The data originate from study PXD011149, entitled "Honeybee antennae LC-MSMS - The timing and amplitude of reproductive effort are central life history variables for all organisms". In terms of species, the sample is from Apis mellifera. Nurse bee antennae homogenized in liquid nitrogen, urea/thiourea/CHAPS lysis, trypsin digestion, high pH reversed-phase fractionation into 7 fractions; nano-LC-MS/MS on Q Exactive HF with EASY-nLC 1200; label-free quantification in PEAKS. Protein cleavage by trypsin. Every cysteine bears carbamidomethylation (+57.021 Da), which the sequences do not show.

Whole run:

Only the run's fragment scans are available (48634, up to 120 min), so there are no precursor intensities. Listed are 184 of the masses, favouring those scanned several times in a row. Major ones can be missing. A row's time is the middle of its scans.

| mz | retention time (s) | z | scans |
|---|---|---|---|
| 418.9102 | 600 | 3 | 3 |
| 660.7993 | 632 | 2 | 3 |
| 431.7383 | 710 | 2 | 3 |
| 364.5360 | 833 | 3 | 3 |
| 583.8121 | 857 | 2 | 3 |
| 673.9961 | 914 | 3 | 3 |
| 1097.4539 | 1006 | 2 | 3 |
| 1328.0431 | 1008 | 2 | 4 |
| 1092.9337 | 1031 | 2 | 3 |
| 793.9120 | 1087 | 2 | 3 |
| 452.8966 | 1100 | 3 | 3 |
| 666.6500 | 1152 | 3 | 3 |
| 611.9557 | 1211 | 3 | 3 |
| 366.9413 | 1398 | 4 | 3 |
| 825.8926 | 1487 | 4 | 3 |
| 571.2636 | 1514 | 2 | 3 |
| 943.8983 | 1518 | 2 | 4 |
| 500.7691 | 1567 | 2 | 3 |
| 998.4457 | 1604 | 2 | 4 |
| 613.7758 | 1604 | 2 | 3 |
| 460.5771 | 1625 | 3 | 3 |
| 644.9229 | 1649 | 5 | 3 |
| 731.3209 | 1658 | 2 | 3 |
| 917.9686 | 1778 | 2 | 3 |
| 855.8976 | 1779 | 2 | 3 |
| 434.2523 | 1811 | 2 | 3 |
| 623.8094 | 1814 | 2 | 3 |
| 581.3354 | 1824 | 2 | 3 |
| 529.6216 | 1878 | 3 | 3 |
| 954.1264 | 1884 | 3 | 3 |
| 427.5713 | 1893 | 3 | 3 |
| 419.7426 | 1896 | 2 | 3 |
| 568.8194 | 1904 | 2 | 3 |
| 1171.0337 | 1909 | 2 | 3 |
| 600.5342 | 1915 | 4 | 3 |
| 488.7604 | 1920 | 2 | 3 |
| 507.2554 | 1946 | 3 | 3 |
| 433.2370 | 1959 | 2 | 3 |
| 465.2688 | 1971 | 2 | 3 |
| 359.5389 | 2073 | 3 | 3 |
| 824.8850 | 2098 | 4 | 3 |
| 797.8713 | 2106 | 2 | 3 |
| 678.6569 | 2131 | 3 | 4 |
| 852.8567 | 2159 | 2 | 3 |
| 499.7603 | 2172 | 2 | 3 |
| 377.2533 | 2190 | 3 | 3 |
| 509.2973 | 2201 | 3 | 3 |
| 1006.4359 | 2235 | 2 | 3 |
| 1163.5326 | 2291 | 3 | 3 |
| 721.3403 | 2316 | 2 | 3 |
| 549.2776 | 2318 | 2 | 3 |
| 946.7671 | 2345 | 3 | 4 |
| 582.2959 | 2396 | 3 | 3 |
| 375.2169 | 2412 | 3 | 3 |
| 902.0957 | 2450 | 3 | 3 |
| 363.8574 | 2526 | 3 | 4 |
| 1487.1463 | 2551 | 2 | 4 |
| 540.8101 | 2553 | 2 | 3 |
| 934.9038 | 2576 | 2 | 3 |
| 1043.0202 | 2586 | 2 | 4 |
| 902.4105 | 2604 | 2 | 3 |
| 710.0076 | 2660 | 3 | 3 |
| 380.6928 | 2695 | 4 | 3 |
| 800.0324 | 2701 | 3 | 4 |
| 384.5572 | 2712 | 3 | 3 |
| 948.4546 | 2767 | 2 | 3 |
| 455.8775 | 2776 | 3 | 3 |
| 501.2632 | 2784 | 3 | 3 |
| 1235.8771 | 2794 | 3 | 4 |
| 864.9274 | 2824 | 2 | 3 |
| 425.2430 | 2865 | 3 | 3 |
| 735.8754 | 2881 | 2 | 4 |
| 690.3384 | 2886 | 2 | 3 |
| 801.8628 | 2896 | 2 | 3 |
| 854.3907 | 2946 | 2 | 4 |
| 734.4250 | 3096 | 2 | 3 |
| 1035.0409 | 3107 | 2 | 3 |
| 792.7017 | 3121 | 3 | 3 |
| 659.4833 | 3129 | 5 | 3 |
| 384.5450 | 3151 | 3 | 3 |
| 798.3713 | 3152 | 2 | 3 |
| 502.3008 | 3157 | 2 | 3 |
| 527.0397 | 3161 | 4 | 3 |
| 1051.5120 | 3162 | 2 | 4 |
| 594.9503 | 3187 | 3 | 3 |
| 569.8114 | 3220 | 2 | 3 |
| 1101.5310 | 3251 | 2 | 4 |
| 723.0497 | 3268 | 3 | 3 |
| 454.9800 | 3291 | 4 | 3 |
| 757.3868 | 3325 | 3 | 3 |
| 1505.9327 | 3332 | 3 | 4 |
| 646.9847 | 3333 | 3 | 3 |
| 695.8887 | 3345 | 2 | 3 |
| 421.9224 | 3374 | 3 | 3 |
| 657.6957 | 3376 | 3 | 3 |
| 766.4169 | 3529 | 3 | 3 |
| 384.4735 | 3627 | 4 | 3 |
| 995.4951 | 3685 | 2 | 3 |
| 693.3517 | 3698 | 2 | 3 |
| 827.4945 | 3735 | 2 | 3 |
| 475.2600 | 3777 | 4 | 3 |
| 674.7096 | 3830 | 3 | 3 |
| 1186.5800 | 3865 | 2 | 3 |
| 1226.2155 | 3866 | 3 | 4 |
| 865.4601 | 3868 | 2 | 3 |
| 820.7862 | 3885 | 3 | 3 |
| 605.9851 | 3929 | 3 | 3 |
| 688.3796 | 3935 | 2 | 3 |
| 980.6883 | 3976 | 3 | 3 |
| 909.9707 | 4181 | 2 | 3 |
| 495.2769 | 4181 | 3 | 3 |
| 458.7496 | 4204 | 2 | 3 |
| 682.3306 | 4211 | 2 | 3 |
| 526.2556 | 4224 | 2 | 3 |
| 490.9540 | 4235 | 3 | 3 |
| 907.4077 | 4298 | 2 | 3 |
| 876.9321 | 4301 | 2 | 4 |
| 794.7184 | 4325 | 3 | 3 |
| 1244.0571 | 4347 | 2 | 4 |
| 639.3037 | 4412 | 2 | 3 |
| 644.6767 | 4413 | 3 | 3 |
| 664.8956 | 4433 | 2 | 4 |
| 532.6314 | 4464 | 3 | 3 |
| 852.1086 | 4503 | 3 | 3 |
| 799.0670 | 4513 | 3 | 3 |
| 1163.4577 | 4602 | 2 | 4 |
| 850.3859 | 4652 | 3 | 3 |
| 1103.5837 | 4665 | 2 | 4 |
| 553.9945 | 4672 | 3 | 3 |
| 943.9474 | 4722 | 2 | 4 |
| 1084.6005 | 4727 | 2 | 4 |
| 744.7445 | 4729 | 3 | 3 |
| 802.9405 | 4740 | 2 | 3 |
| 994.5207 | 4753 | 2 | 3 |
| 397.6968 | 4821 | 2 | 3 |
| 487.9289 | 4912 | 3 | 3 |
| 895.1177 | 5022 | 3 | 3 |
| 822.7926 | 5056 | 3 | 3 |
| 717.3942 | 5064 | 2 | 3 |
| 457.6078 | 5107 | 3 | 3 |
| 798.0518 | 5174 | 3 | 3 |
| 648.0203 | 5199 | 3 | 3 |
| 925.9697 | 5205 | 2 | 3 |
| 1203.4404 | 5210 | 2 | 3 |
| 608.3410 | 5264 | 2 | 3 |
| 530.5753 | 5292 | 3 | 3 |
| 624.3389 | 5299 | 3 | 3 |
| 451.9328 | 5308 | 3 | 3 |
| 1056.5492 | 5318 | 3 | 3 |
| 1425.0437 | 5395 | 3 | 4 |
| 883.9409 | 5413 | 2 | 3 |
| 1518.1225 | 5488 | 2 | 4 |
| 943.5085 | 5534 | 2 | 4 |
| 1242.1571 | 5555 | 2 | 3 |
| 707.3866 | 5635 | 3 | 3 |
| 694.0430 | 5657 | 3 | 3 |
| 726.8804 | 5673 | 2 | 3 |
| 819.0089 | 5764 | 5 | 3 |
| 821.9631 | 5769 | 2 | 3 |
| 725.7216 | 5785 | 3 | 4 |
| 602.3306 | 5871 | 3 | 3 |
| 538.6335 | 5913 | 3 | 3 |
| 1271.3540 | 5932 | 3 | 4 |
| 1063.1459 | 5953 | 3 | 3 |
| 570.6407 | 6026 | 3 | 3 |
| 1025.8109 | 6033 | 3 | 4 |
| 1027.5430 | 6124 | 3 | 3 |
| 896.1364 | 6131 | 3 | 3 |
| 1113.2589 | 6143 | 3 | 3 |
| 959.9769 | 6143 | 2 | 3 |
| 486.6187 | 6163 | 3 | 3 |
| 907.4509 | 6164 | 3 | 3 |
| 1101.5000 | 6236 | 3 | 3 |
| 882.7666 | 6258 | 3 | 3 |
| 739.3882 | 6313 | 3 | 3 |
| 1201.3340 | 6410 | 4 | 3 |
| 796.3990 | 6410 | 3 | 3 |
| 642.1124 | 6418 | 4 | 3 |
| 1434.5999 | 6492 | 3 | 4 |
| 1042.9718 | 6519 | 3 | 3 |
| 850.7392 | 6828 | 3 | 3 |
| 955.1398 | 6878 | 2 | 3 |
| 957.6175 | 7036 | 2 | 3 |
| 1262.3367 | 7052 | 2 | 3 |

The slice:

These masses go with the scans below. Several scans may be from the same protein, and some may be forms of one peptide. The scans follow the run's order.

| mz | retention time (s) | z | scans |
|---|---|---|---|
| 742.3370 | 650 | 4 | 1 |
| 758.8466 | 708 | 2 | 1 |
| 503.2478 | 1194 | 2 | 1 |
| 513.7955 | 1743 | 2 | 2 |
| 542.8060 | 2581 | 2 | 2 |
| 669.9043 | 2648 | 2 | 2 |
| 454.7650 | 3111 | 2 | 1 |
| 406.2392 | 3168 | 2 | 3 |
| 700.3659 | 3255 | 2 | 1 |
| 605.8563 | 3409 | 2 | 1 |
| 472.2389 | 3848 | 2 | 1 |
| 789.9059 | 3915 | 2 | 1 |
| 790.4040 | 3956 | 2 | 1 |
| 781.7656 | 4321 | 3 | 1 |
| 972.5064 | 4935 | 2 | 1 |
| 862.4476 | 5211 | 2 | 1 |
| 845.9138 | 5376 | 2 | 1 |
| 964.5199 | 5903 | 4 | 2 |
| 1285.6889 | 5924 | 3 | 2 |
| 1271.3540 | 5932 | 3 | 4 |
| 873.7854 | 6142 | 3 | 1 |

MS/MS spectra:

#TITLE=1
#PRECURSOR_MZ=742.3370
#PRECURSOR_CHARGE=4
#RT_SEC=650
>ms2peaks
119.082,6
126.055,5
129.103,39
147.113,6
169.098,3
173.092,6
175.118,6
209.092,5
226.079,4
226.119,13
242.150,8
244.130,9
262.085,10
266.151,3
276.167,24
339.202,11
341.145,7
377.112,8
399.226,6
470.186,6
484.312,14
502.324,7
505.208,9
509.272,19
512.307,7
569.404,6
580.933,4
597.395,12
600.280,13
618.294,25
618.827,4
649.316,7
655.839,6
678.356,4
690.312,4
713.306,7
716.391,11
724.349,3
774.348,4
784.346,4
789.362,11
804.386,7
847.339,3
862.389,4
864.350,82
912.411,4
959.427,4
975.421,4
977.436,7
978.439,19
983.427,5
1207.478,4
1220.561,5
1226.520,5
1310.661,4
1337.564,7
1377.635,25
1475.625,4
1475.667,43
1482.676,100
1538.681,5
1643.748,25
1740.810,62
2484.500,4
Call: DKPDQEAQANEPPAPESDDKNDENKGK
ID confidence: 0.90
Source protein: 97 kDa heat shock protein isoform X2 (408706, A0A7M7GN12)
Marked peaks: 147.113 [y1]; 804.386 [y7]; 1475.667 [y13]; 1643.748 [y15]; 1740.810 [y16]; 580.933 [y16(3+)]; 244.130 [b2]; 713.306 [b6]; 784.346 [b7]; 912.411 [b8]; 983.427 [b9]; 1226.520 [b11]; 129.103 [y1-H2O]; 862.389 [y16-NH3(2+)]; 226.119 [b2-H2O]; 266.151 [internal PPA]; 341.145 [internal PDQ]; 470.186 [internal PDQE]

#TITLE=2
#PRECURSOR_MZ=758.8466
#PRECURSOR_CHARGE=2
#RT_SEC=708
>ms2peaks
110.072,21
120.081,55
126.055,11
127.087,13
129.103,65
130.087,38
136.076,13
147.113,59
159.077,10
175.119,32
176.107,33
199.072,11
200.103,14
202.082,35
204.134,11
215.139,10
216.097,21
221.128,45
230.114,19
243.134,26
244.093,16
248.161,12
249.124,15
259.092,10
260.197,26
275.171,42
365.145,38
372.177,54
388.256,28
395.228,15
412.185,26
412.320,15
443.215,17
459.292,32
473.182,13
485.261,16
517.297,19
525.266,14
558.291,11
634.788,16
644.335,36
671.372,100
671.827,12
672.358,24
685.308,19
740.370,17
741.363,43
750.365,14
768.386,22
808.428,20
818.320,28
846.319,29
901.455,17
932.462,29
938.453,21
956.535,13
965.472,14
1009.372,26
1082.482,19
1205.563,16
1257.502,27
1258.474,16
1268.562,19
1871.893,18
Call: FTGECNHPDAQIK
ID confidence: 0.99
Source protein: Uncharacterized protein LOC412513 (LOC412513, A0A7M7MVS7)
Marked peaks: 147.113 [y1]; 260.197 [y2]; 388.256 [y3]; 459.292 [y4]; 671.372 [y6]; 808.428 [y7]; 1268.562 [y11]; 634.788 [y11(2+)]; 685.308 [y12(2+)]; 249.124 [b2]; 846.319 [b7]; 1257.502 [b11]; 129.103 [y1-H2O]; 130.087 [y1-NH3]; 221.128 [a2]; 818.320 [a7]; 412.185 [internal PDAQ]; 525.266 [internal PDAQI]; 110.072 [H immonium]; 120.081 [F immonium]

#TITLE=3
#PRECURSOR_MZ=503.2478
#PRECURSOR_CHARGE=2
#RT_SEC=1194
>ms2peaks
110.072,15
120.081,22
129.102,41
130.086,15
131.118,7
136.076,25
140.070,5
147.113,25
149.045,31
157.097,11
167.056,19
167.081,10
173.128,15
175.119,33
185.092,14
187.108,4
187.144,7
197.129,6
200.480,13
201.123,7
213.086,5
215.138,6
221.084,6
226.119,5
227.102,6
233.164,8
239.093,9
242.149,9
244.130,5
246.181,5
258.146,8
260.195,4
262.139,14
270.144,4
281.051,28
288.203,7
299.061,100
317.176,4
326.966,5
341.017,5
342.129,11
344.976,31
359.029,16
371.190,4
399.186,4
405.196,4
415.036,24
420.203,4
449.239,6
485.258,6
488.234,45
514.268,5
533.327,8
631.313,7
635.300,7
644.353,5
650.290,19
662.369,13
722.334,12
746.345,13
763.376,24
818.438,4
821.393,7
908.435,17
Call: PSVSFPEDK
ID confidence: 0.99
Source protein: Malate dehydrogenase (408950, A0A7M7R6T1)
Marked peaks: 147.113 [y1]; 262.139 [y2]; 488.234 [y4]; 635.300 [y5]; 722.334 [y6]; 821.393 [y7]; 908.435 [y8]; 185.092 [b2]; 371.190 [b4]; 129.102 [y1-H2O]; 130.086 [y1-NH3]; 244.130 [y2-H2O]; 167.081 [b2-H2O]; 157.097 [a2]; 342.129 [internal PED]; 120.081 [F immonium]

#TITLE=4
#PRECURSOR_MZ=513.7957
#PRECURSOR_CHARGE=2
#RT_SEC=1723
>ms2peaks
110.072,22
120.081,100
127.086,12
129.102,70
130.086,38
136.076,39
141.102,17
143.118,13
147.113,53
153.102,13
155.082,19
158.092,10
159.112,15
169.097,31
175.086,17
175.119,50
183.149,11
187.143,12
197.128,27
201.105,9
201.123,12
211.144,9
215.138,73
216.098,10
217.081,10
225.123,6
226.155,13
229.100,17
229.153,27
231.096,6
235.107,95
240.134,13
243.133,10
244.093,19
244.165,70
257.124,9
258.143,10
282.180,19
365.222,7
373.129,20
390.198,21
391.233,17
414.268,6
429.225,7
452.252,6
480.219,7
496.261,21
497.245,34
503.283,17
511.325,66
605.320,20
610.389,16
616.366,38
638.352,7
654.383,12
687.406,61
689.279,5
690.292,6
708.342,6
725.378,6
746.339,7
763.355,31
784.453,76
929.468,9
Call: ELPALINEK
ID confidence: 0.99
Source protein: Coiled-coil domain-containing protein 39 (LOC412193, A0A7M7L3N2)
Marked peaks: 147.113 [y1]; 390.198 [y3]; 503.283 [y4]; 616.366 [y5]; 687.406 [y6]; 784.453 [y7]; 243.133 [b2]; 129.102 [y1-H2O]; 130.086 [y1-NH3]; 258.143 [y2-H2O]; 225.123 [b2-H2O]; 215.138 [a2]; 282.180 [internal LPA]
Likely interfering peptide: PGFSSVGTFK (2+, m/z 513.77): 155.082 [b2]; 452.252 [y4]; 638.352 [y6]; 725.378 [y7]; 929.468 [y9]

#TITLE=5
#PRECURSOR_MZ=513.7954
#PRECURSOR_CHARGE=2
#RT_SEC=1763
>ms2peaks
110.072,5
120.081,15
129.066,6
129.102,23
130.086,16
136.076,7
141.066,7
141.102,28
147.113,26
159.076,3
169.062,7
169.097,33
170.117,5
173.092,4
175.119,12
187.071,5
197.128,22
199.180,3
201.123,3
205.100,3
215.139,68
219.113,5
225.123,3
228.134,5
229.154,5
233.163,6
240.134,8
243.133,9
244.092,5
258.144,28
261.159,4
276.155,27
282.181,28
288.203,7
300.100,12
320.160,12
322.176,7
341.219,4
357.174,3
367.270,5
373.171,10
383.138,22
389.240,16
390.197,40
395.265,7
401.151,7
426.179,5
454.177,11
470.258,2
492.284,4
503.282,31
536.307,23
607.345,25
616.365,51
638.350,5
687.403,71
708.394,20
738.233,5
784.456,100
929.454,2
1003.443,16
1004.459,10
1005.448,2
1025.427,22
The same precursor as scan 4. The peaks in common include scan 4's b2, y1, y3, y4, y5, y6 and y7.
Call: ELPALINEK
ID confidence: 0.99
Source protein: Coiled-coil domain-containing protein 39 (LOC412193, A0A7M7L3N2)
Marked peaks: 147.113 [y1]; 276.155 [y2]; 390.197 [y3]; 503.282 [y4]; 616.365 [y5]; 687.403 [y6]; 784.456 [y7]; 243.133 [b2]; 129.102 [y1-H2O]; 130.086 [y1-NH3]; 258.144 [y2-H2O]; 373.171 [y3-NH3]; 225.123 [b2-H2O]; 322.176 [b3-H2O]; 215.139 [a2]; 141.102 [internal PA-CO]; 169.097 [internal PA]; 228.134 [internal IN]; 244.092 [internal NE]; 282.181 [internal LPA]; 341.219 [internal LIN]; 357.174 [internal INE]; 395.265 [internal LPAL]; 470.258 [internal LINE]; 638.350 [internal PALINE]

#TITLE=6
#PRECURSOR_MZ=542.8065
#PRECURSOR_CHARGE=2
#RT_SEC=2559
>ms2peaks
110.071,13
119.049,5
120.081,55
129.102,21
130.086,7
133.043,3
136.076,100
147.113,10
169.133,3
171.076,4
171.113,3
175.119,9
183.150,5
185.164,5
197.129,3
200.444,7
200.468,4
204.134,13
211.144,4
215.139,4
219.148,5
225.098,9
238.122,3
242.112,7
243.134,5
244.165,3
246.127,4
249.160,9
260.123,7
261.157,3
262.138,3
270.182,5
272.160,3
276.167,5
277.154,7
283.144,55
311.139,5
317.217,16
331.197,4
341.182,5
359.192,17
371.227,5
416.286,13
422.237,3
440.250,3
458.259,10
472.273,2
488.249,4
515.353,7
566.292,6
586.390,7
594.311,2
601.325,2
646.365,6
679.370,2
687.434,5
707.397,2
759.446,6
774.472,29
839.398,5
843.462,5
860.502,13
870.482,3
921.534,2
Call: YFSTAVVLGK
ID confidence: 0.99
Source protein: Malate dehydrogenase (408950, A0A7M7R6T1)
Marked peaks: 147.113 [y1]; 204.134 [y2]; 317.217 [y3]; 416.286 [y4]; 515.353 [y5]; 586.390 [y6]; 687.434 [y7]; 774.472 [y8]; 921.534 [y9]; 311.139 [b2]; 129.102 [y1-H2O]; 130.086 [y1-NH3]; 283.144 [a2]; 171.113 [internal AV]; 242.112 [internal STA-H2O]; 260.123 [internal STA]; 270.182 [internal AVV]; 272.160 [internal TAV]; 359.192 [internal STAV]; 371.227 [internal TAVV]; 120.081 [F immonium]; 136.076 [Y immonium]

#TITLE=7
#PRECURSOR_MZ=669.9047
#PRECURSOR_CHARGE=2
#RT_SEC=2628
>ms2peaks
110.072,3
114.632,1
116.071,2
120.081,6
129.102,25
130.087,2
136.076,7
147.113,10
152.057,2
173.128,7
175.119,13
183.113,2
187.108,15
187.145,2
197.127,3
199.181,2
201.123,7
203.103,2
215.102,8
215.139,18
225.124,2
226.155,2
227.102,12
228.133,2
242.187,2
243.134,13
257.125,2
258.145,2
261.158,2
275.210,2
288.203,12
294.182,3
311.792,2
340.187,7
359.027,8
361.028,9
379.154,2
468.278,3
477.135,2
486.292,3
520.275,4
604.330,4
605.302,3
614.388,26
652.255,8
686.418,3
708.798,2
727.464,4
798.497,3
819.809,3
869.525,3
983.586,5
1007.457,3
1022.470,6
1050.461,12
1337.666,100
Call: ELLNAAIPELKK
ID confidence: 0.95
Source protein: Malate dehydrogenase (408950, A0A7M7R6T1)
Marked peaks: 147.113 [y1]; 275.210 [y2]; 614.388 [y5]; 727.464 [y6]; 798.497 [y7]; 983.586 [y9]; 243.134 [b2]; 129.102 [y1-H2O]; 130.087 [y1-NH3]; 225.124 [b2-H2O]; 215.139 [a2]

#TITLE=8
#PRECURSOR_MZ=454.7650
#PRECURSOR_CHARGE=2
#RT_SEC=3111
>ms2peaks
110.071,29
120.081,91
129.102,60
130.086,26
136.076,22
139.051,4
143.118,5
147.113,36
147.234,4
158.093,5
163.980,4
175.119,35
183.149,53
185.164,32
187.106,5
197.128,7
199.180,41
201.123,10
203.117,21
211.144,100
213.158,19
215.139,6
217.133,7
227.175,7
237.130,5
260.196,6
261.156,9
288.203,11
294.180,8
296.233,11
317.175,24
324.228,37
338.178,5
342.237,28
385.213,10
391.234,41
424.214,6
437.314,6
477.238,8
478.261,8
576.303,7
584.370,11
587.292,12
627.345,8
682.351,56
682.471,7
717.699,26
Call: LIGFSPFK
ID confidence: 0.98
Source protein: Nucleolar protein 56 (LOC100578005, A0A7M7GFA0)
Marked peaks: 147.113 [y1]; 294.180 [y2]; 391.234 [y3]; 478.261 [y4]; 682.351 [y6]; 227.175 [b2]; 129.102 [y1-H2O]; 130.086 [y1-NH3]; 199.180 [a2]; 120.081 [F immonium]

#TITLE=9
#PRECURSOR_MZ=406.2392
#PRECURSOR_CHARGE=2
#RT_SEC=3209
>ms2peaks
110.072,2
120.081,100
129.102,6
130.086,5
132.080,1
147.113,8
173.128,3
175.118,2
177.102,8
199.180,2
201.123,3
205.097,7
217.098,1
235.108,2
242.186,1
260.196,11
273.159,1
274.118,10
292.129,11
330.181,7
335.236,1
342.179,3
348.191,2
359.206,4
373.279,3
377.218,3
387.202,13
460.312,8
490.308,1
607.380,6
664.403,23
Call: FGFSLIK
ID confidence: 0.99
Source protein: Malate dehydrogenase (408950, A0A7M7R6T1)
Marked peaks: 147.113 [y1]; 260.196 [y2]; 373.279 [y3]; 460.312 [y4]; 607.380 [y5]; 664.403 [y6]; 205.097 [b2]; 129.102 [y1-H2O]; 130.086 [y1-NH3]; 242.186 [y2-H2O]; 177.102 [a2]; 173.128 [internal SL-CO]; 201.123 [internal SL]; 217.098 [internal FS-H2O]; 235.108 [internal FS]; 274.118 [internal GFS-H2O]; 292.129 [internal GFS]; 330.181 [internal FSL-H2O]; 348.191 [internal FSL]; 120.081 [F immonium]

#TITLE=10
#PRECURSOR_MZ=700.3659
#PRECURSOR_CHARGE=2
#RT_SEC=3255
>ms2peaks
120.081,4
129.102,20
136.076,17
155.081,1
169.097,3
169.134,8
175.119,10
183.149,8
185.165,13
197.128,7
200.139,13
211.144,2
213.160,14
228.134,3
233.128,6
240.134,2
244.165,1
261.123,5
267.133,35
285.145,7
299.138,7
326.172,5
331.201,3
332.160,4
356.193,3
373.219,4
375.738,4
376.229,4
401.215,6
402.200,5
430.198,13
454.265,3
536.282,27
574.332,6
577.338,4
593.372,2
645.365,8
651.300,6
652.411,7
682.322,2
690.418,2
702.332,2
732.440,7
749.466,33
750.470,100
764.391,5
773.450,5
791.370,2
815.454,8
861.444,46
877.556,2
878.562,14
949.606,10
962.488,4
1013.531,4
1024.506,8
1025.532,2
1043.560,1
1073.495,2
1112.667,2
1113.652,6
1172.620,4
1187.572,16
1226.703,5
Call: LVYYPLDYPTR
ID confidence: 0.99
Source protein: Mitochondrial amidoxime reducing component 2 (LOC724919, A0A7M7MFW4)
Marked peaks: 175.119 [y1]; 373.219 [y3]; 536.282 [y4]; 764.391 [y6]; 861.444 [y7]; 1024.506 [y8]; 1187.572 [y9]; 213.160 [b2]; 356.193 [y3-NH3]; 185.165 [a2]; 326.172 [internal PLD]; 136.076 [Y immonium]

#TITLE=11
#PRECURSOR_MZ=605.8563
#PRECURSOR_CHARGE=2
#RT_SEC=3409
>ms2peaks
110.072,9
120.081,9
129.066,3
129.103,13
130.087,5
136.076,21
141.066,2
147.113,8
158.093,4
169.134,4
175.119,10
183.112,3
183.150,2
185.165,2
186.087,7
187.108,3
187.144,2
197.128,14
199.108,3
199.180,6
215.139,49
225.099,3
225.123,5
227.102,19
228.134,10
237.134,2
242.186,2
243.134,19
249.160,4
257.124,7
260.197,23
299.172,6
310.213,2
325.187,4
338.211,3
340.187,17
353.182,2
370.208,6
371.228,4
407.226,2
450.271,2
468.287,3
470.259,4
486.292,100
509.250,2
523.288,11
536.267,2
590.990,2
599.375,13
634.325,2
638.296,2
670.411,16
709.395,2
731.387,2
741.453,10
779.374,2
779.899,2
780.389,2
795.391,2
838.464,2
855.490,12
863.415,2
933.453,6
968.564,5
Relative to scan 7, this peptide measures about 128.10 Da lighter. Recurring here: scan 7's b2 and y1. Shifted by that mass: that scan's y5 to 486.292 (y4 here), y6 to 599.375 (y5 here), y7 to 670.411 (y6 here), y9 to 855.490 (y8 here).
Call: ELLNAAIPELK
ID confidence: 0.99
Source protein: Malate dehydrogenase (408950, A0A7M7R6T1)
Marked peaks: 147.113 [y1]; 260.197 [y2]; 486.292 [y4]; 599.375 [y5]; 670.411 [y6]; 741.453 [y7]; 371.228 [y7(2+)]; 855.490 [y8]; 243.134 [b2]; 470.259 [b4]; 129.103 [y1-H2O]; 130.087 [y1-NH3]; 242.186 [y2-H2O]; 838.464 [y8-NH3]; 225.123 [b2-H2O]; 338.211 [b3-H2O]; 523.288 [b5-H2O]; 215.139 [a2]; 158.093 [internal NA-CO]; 186.087 [internal NA]; 199.108 [internal PE-CO]; 227.102 [internal PE]; 228.134 [internal LN]; 257.124 [internal NAA]; 299.172 [internal LNA]; 340.187 [internal IPE]; 370.208 [internal LNAA]

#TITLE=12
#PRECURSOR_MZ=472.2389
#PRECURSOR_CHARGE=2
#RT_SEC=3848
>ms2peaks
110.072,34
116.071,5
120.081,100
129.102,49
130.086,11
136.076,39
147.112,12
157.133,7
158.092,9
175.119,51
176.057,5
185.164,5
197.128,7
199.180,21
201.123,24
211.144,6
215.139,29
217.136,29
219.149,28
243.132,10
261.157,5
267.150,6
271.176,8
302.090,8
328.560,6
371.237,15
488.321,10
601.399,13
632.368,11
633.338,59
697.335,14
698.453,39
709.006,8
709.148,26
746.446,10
Call: no reliable match

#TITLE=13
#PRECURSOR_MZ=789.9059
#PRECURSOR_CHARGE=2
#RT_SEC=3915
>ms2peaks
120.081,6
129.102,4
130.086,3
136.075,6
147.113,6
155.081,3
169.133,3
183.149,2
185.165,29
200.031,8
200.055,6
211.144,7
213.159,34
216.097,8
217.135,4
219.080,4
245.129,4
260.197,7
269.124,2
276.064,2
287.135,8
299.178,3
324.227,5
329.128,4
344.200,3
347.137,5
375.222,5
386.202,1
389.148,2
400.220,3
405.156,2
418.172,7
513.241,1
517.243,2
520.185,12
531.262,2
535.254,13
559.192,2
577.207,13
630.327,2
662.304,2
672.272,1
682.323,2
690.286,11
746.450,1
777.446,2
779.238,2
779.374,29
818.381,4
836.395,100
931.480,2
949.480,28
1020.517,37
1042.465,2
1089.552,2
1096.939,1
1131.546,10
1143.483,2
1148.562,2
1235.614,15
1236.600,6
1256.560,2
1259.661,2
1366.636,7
Call: VLMSQAIGPFCDLK
ID confidence: 0.99
Source protein: Uncharacterized protein LOC412513 (LOC412513, A0A7M7MVS7)
Marked peaks: 147.113 [y1]; 260.197 [y2]; 375.222 [y3]; 535.254 [y4]; 682.323 [y5]; 779.374 [y6]; 836.395 [y7]; 949.480 [y8]; 1020.517 [y9]; 1235.614 [y11]; 1366.636 [y12]; 213.159 [b2]; 344.200 [b3]; 630.327 [b6]; 129.102 [y1-H2O]; 130.086 [y1-NH3]; 517.243 [y4-H2O]; 818.381 [y7-H2O]; 1131.546 [y10-NH3]; 185.165 [a2]; 155.081 [internal GP]; 216.097 [internal SQ]; 217.135 [internal LM-CO]; 219.080 [internal MS]; 245.129 [internal LM]; 269.124 [internal SQA-H2O]; 276.064 [internal CD]; 287.135 [internal SQA]; 329.128 [internal MSQ-H2O]; 347.137 [internal MSQ]; 389.148 [internal CDL]; 400.220 [internal SQAI]; 405.156 [internal PFC]; 418.172 [internal MSQA]; 520.185 [internal PFCD]; 120.081 [F immonium]

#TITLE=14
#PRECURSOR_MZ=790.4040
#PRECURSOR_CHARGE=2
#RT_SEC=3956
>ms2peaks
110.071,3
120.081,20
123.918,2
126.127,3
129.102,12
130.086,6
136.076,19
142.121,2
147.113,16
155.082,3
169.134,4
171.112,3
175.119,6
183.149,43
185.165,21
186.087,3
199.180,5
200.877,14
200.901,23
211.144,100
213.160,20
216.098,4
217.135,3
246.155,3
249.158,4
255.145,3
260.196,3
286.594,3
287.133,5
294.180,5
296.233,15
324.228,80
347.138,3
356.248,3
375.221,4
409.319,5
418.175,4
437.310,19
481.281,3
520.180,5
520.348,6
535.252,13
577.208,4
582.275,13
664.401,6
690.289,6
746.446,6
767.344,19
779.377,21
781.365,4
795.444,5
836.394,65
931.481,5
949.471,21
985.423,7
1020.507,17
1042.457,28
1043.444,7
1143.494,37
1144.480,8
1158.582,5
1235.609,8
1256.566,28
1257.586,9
Call: VLMSQAIGPFCDLK with an M+1 precursor
ID confidence: 0.99
Source protein: Uncharacterized protein LOC412513 (LOC412513, A0A7M7MVS7)
Marked peaks: 147.113 [y1]; 260.196 [y2]; 375.221 [y3]; 535.252 [y4]; 779.377 [y6]; 836.394 [y7]; 949.471 [y8]; 1020.507 [y9]; 1235.609 [y11]; 213.160 [b2]; 129.102 [y1-H2O]; 130.086 [y1-NH3]; 931.481 [y8-H2O]; 185.165 [a2]; 287.133 [internal SQA]; 347.138 [internal MSQ]; 418.175 [internal MSQA]; 120.081 [F immonium]

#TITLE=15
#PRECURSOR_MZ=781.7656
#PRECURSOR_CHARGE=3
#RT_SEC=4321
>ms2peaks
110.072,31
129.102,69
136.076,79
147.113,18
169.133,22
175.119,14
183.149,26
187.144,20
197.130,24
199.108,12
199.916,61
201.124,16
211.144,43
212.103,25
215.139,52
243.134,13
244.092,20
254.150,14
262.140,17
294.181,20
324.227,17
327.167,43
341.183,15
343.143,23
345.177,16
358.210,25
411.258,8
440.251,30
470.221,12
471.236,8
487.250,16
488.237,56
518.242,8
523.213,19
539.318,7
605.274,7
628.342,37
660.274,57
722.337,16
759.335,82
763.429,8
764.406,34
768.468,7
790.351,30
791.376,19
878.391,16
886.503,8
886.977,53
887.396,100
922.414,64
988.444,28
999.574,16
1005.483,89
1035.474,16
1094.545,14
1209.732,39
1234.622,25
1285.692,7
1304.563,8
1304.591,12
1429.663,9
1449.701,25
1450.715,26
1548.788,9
Against scan 3, the neutral mass is about 1337.79 Da heavier. Shared peaks include scan 3's y1, y2, y4 and y6.
Call: SGVTIIPLISQTKPSVSFPEDK
ID confidence: 0.90
Source protein: Malate dehydrogenase (408950, A0A7M7R6T1)
Marked peaks: 147.113 [y1]; 262.140 [y2]; 488.237 [y4]; 722.337 [y6]; 1005.483 [y9]; 1234.622 [y11]; 886.977 [y16(2+)]; 345.177 [b4]; 129.102 [y1-H2O]; 470.221 [y4-H2O]; 327.167 [b4-H2O]; 440.251 [b5-H2O]; 324.227 [internal IIP]; 358.210 [internal QTK]; 411.258 [internal PLIS]; 539.318 [internal PLISQ]

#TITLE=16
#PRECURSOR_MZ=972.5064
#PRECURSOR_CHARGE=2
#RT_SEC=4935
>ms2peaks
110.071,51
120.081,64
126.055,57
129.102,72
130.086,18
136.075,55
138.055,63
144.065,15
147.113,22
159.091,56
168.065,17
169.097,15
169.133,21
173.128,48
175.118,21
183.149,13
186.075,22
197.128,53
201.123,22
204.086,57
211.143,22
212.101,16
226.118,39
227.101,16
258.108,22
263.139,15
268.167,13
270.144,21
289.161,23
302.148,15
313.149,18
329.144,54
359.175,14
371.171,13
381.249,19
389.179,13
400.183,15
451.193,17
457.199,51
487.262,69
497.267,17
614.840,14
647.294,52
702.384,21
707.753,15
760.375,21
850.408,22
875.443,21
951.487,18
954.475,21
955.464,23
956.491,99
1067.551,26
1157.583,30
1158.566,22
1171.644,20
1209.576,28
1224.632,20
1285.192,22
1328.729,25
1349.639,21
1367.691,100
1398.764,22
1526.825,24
Call: TVSAFAPISNPVLCPWGK
ID confidence: 0.90
Source protein: Coiled-coil domain-containing protein 39 (LOC412193, A0A7M7L3N2)
Marked peaks: 147.113 [y1]; 487.262 [y4]; 647.294 [y5]; 760.375 [y6]; 956.491 [y8]; 1157.583 [y10]; 1367.691 [y12]; 201.123 [b2]; 129.102 [y1-H2O]; 130.086 [y1-NH3]; 270.144 [b3-H2O]; 1067.551 [b11-H2O]; 173.128 [a2]; 371.171 [internal LCP]; 120.081 [F immonium]; 159.091 [W immonium]

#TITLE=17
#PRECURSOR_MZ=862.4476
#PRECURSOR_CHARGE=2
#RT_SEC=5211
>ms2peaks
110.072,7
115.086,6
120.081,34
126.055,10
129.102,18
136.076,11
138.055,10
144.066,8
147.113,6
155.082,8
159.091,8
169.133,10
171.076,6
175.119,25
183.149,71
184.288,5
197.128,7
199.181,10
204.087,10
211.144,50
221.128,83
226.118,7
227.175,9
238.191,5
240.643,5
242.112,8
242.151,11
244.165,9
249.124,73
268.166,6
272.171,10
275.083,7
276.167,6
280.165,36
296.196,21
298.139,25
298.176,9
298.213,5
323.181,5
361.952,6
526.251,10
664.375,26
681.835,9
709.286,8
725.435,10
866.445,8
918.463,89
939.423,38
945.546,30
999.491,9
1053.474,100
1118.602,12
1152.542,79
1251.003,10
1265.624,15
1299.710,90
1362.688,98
Call: TFLPIVNCDFLQTR
ID confidence: 0.99
Source protein: Lipid scramblase CLPTM1L (726579, A0A7M7G8P2)
Marked peaks: 175.119 [y1]; 276.167 [y2]; 664.375 [y5]; 939.423 [y7]; 1053.474 [y8]; 1152.542 [y9]; 1265.624 [y10]; 1362.688 [y11]; 681.835 [y11(2+)]; 249.124 [b2]; 221.128 [a2]; 183.149 [internal LP-CO]; 211.144 [internal LP]; 242.151 [internal LQ]; 120.081 [F immonium]

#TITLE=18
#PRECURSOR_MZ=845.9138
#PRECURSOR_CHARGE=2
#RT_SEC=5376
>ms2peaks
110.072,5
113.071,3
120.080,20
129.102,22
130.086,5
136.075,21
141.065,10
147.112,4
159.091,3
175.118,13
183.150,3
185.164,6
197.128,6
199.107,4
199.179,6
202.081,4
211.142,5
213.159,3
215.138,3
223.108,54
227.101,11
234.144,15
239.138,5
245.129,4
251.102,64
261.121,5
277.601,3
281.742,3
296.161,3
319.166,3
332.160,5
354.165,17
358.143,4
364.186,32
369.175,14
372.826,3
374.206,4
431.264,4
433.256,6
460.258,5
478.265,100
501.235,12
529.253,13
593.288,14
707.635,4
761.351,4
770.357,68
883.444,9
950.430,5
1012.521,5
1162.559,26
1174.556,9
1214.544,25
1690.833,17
Call: SYLITYDELDPFSK
ID confidence: 0.99
Source protein: Uncharacterized protein LOC412513 (LOC412513, A0A7M7MVS7)
Marked peaks: 147.112 [y1]; 234.144 [y2]; 478.265 [y4]; 593.288 [y5]; 950.430 [y8]; 1214.544 [y10]; 251.102 [b2]; 364.186 [b3]; 129.102 [y1-H2O]; 130.086 [y1-NH3]; 460.258 [y4-H2O]; 223.108 [a2]; 197.128 [internal IT-H2O]; 215.138 [internal IT]; 245.129 [internal PF]; 332.160 [internal PFS]; 120.080 [F immonium]; 136.075 [Y immonium]

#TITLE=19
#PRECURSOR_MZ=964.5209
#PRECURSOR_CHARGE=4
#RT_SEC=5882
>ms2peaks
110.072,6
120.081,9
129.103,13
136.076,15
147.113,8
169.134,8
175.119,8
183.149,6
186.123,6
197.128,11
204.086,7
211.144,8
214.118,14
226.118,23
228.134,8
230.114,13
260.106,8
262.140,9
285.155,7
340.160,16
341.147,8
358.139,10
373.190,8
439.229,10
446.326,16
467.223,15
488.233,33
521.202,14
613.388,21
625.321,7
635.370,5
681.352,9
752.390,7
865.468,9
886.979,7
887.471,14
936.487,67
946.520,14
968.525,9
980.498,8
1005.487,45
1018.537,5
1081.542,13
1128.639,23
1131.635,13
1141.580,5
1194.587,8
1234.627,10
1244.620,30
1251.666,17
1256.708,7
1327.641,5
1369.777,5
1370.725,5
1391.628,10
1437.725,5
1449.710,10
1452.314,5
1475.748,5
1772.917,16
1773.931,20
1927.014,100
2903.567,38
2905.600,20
Call: (carb)-GLNPQNVSVPVIGGHSGVTIIPLISQTKPSVSFPEDK
ID confidence: 0.25
Source protein: Malate dehydrogenase (408950, A0A7M7R6T1), if the peptide is right
Marked peaks: 147.113 [y1]; 262.140 [y2]; 488.233 [y4]; 1005.487 [y9]; 1234.627 [y11]; 1449.710 [y13]; 1772.917 [y16]; 886.979 [y16(2+)]; 1128.639 [y21(2+)]; 865.468 [y25(3+)]; 2903.567 [y28]; 1452.314 [y28(2+)]; 968.525 [y28(3+)]; 214.118 [b2]; 129.103 [y1-H2O]; 186.123 [a2]; 228.134 [internal IGG]; 340.160 [internal NPQ]; 439.229 [internal PQNV]; 110.072 [H immonium]; 120.081 [F immonium]; 1773.931 [y16 isotope]

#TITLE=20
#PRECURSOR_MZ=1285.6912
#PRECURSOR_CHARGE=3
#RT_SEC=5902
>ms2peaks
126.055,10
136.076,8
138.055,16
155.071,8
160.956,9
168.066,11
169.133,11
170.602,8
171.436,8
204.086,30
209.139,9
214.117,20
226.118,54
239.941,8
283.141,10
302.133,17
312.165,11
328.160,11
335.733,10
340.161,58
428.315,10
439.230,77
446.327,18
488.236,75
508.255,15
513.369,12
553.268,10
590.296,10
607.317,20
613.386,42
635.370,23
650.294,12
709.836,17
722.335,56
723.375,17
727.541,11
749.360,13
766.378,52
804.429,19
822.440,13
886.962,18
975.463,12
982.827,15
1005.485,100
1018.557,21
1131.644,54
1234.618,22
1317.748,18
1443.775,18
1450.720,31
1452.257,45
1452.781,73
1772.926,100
Call: (carb)-GLNPQNVSVPVIGGHSGVTIIPLISQTKPSVSFPEDK
ID confidence: 0.35
Source protein: Malate dehydrogenase (408950, A0A7M7R6T1), if the peptide is right
Marked peaks: 488.236 [y4]; 722.335 [y6]; 1005.485 [y9]; 1234.618 [y11]; 1772.926 [y16]; 886.962 [y16(2+)]; 214.117 [b2]; 328.160 [b3]; 553.268 [b5]; 766.378 [b7]; 1443.775 [y28-NH3(2+)]; 650.294 [b6-NH3]; 749.360 [b7-NH3]; 340.161 [internal NPQ]; 439.230 [internal PQNV]

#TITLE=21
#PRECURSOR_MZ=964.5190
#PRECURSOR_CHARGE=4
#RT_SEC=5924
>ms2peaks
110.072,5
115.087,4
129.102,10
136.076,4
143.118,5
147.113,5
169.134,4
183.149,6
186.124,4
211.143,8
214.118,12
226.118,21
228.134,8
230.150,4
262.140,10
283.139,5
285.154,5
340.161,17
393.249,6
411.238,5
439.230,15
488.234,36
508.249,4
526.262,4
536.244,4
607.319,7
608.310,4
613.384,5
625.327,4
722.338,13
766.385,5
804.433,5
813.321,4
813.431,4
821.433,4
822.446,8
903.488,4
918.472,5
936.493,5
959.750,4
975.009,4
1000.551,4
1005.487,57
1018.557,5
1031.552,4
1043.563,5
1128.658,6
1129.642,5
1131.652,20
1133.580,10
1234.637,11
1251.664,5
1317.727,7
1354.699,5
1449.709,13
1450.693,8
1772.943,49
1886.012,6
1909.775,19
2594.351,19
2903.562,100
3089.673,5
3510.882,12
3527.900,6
Call: (carb)-GLNPQNVSVPVIGGHSGVTIIPLISQTKPSVSFPEDK
ID confidence: 0.30
Source protein: Malate dehydrogenase (408950, A0A7M7R6T1), if the peptide is right
Marked peaks: 147.113 [y1]; 262.140 [y2]; 488.234 [y4]; 722.338 [y6]; 1005.487 [y9]; 1133.580 [y10]; 1234.637 [y11]; 1449.709 [y13]; 1772.943 [y16]; 1886.012 [y17]; 2594.351 [y25]; 2903.562 [y28]; 3089.673 [y30]; 3527.900 [y34]; 214.118 [b2]; 766.385 [b7]; 129.102 [y1-H2O]; 3510.882 [y34-NH3]; 536.244 [b5-NH3]; 186.124 [a2]; 183.149 [internal IP-CO]; 211.143 [internal IP]; 226.118 [internal PQ]; 228.134 [internal LN]; 230.150 [internal TK]; 340.161 [internal NPQ]; 439.230 [internal PQNV]; 526.262 [internal PQNVS]; 625.327 [internal PQNVSV]; 110.072 [H immonium]

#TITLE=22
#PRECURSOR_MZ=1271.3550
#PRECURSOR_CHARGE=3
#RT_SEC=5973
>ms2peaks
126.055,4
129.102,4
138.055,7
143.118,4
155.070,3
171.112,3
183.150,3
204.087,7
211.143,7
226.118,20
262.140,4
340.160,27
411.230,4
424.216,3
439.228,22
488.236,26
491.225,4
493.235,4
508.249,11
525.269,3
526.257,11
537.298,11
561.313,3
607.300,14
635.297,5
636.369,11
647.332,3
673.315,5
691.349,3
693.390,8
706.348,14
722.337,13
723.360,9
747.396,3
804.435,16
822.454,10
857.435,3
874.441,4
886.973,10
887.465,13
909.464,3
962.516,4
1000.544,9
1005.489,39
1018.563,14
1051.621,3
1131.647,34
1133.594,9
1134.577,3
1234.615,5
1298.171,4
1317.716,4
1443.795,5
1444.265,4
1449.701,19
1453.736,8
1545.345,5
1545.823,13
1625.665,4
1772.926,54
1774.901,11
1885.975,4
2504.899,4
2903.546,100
Compared with scan 15, this peptide measures about 1468.77 Da heavier. Recurring here: that scan's y2, y4, y6, y9, y11 and y16(2+).
Call: GLNPQNVSVPVIGGHSGVTIIPLISQTKPSVSFPEDK
ID confidence: 0.90
Source protein: Malate dehydrogenase (408950, A0A7M7R6T1)
Marked peaks: 262.140 [y2]; 488.236 [y4]; 635.297 [y5]; 722.337 [y6]; 1005.489 [y9]; 1133.594 [y10]; 1234.615 [y11]; 1449.701 [y13]; 1772.926 [y16]; 886.973 [y16(2+)]; 2903.546 [y28]; 1545.345 [y30(2+)]; 171.112 [b2]; 909.464 [b9]; 129.102 [y1-H2O]; 493.235 [b5-NH3]; 706.348 [b7-NH3]; 1443.795 [b29-H2O(2+)]; 143.118 [a2]; 183.150 [internal IP-CO]; 211.143 [internal IP]; 226.118 [internal PQ]; 340.160 [internal NPQ]; 439.228 [internal PQNV]; 526.257 [internal PQNVS]; 561.313 [internal PVIGGH]

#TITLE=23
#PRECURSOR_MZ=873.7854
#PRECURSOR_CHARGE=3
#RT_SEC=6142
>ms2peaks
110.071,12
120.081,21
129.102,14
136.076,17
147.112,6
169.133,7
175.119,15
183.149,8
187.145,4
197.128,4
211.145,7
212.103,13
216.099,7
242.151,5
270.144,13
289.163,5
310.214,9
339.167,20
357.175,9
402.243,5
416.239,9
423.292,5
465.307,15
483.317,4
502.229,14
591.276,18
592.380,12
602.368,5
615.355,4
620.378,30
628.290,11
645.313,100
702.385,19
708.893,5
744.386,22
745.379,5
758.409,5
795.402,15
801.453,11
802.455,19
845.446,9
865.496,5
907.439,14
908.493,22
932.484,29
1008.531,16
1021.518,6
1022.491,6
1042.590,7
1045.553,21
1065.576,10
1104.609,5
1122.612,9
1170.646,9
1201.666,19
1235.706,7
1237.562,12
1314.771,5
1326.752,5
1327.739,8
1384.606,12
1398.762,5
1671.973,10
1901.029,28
Call: GLRPDQQLITLFSENYVPVNCR
ID confidence: 0.90
Source protein: Uncharacterized protein LOC412513 (LOC412513, A0A7M7MVS7)
Marked peaks: 175.119 [y1]; 645.313 [y5]; 744.386 [y6]; 907.439 [y7]; 1237.562 [y10]; 1384.606 [y11]; 795.402 [b7]; 908.493 [b8]; 1122.612 [b10]; 1235.706 [b11]; 628.290 [y5-NH3]; 1104.609 [b10-H2O]; 120.081 [F immonium]; 136.076 [Y immonium]

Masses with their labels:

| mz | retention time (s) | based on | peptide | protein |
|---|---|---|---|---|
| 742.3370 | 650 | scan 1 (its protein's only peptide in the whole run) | DKPDQEAQANEPPAPESDDKNDENKGK | 97 kDa heat shock protein isoform X2 (A0A7M7GN12) (rests on one peptide) |
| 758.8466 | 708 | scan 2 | FTGECNHPDAQIK | Uncharacterized protein LOC412513 (A0A7M7MVS7) |
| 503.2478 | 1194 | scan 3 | PSVSFPEDK | Malate dehydrogenase (A0A7M7R6T1) |
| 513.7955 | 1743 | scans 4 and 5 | ELPALINEK | Coiled-coil domain-containing protein 39 (A0A7M7L3N2) |
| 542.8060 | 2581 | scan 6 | YFSTAVVLGK | Malate dehydrogenase (A0A7M7R6T1) |
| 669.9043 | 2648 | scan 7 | ELLNAAIPELKK | Malate dehydrogenase (A0A7M7R6T1) |
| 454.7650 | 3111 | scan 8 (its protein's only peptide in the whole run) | LIGFSPFK | Nucleolar protein 56 (A0A7M7GFA0) (rests on one peptide) |
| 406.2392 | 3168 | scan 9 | FGFSLIK | Malate dehydrogenase (A0A7M7R6T1) |
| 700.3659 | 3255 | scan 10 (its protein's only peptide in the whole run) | LVYYPLDYPTR | Mitochondrial amidoxime reducing component 2 (A0A7M7MFW4) (rests on one peptide) |
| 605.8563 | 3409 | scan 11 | ELLNAAIPELK | Malate dehydrogenase (A0A7M7R6T1) |
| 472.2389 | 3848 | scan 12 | unknown | - |
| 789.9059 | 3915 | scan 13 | VLMSQAIGPFCDLK | Uncharacterized protein LOC412513 (A0A7M7MVS7) |
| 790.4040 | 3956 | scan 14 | VLMSQAIGPFCDLK with an M+1 precursor | Uncharacterized protein LOC412513 (A0A7M7MVS7) |
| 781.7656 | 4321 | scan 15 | SGVTIIPLISQTKPSVSFPEDK | Malate dehydrogenase (A0A7M7R6T1) |
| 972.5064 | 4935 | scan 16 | TVSAFAPISNPVLCPWGK | Coiled-coil domain-containing protein 39 (A0A7M7L3N2) |
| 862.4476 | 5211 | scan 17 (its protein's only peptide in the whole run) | TFLPIVNCDFLQTR | Lipid scramblase CLPTM1L (A0A7M7G8P2) (rests on one peptide) |
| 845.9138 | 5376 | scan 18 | SYLITYDELDPFSK | Uncharacterized protein LOC412513 (A0A7M7MVS7) |
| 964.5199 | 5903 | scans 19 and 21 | (carb)-GLNPQNVSVPVIGGHSGVTIIPLISQTKPSVSFPEDK (only a guess) | Malate dehydrogenase (A0A7M7R6T1), if the peptide is right |
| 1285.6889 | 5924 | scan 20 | (carb)-GLNPQNVSVPVIGGHSGVTIIPLISQTKPSVSFPEDK (only a guess) | Malate dehydrogenase (A0A7M7R6T1), if the peptide is right |
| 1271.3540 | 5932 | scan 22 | GLNPQNVSVPVIGGHSGVTIIPLISQTKPSVSFPEDK | Malate dehydrogenase (A0A7M7R6T1) |
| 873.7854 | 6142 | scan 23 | GLRPDQQLITLFSENYVPVNCR | Uncharacterized protein LOC412513 (A0A7M7MVS7) |

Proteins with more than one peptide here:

- Scans 2, 13, 14, 18 and 23: 4 peptides of Uncharacterized protein LOC412513 (LOC412513, A0A7M7MVS7). These scans cover residues 120-141, 158-170, 495-508 and 522-535 of its 611 residues.
- Scans 3, 6, 7, 9, 11, 15 and 22: 7 peptides of Malate dehydrogenase (408950, A0A7M7R6T1). These scans cover residues 189-225, 261-267, 289-298 and 316-327 of its 338 residues. Scans 19, 20 and 21 may belong here too.
- Scans 4, 5 and 16: 2 peptides of Coiled-coil domain-containing protein 39 (LOC412193, A0A7M7L3N2). These scans cover residues 1037-1045 and 1078-1095 of its 1195 residues.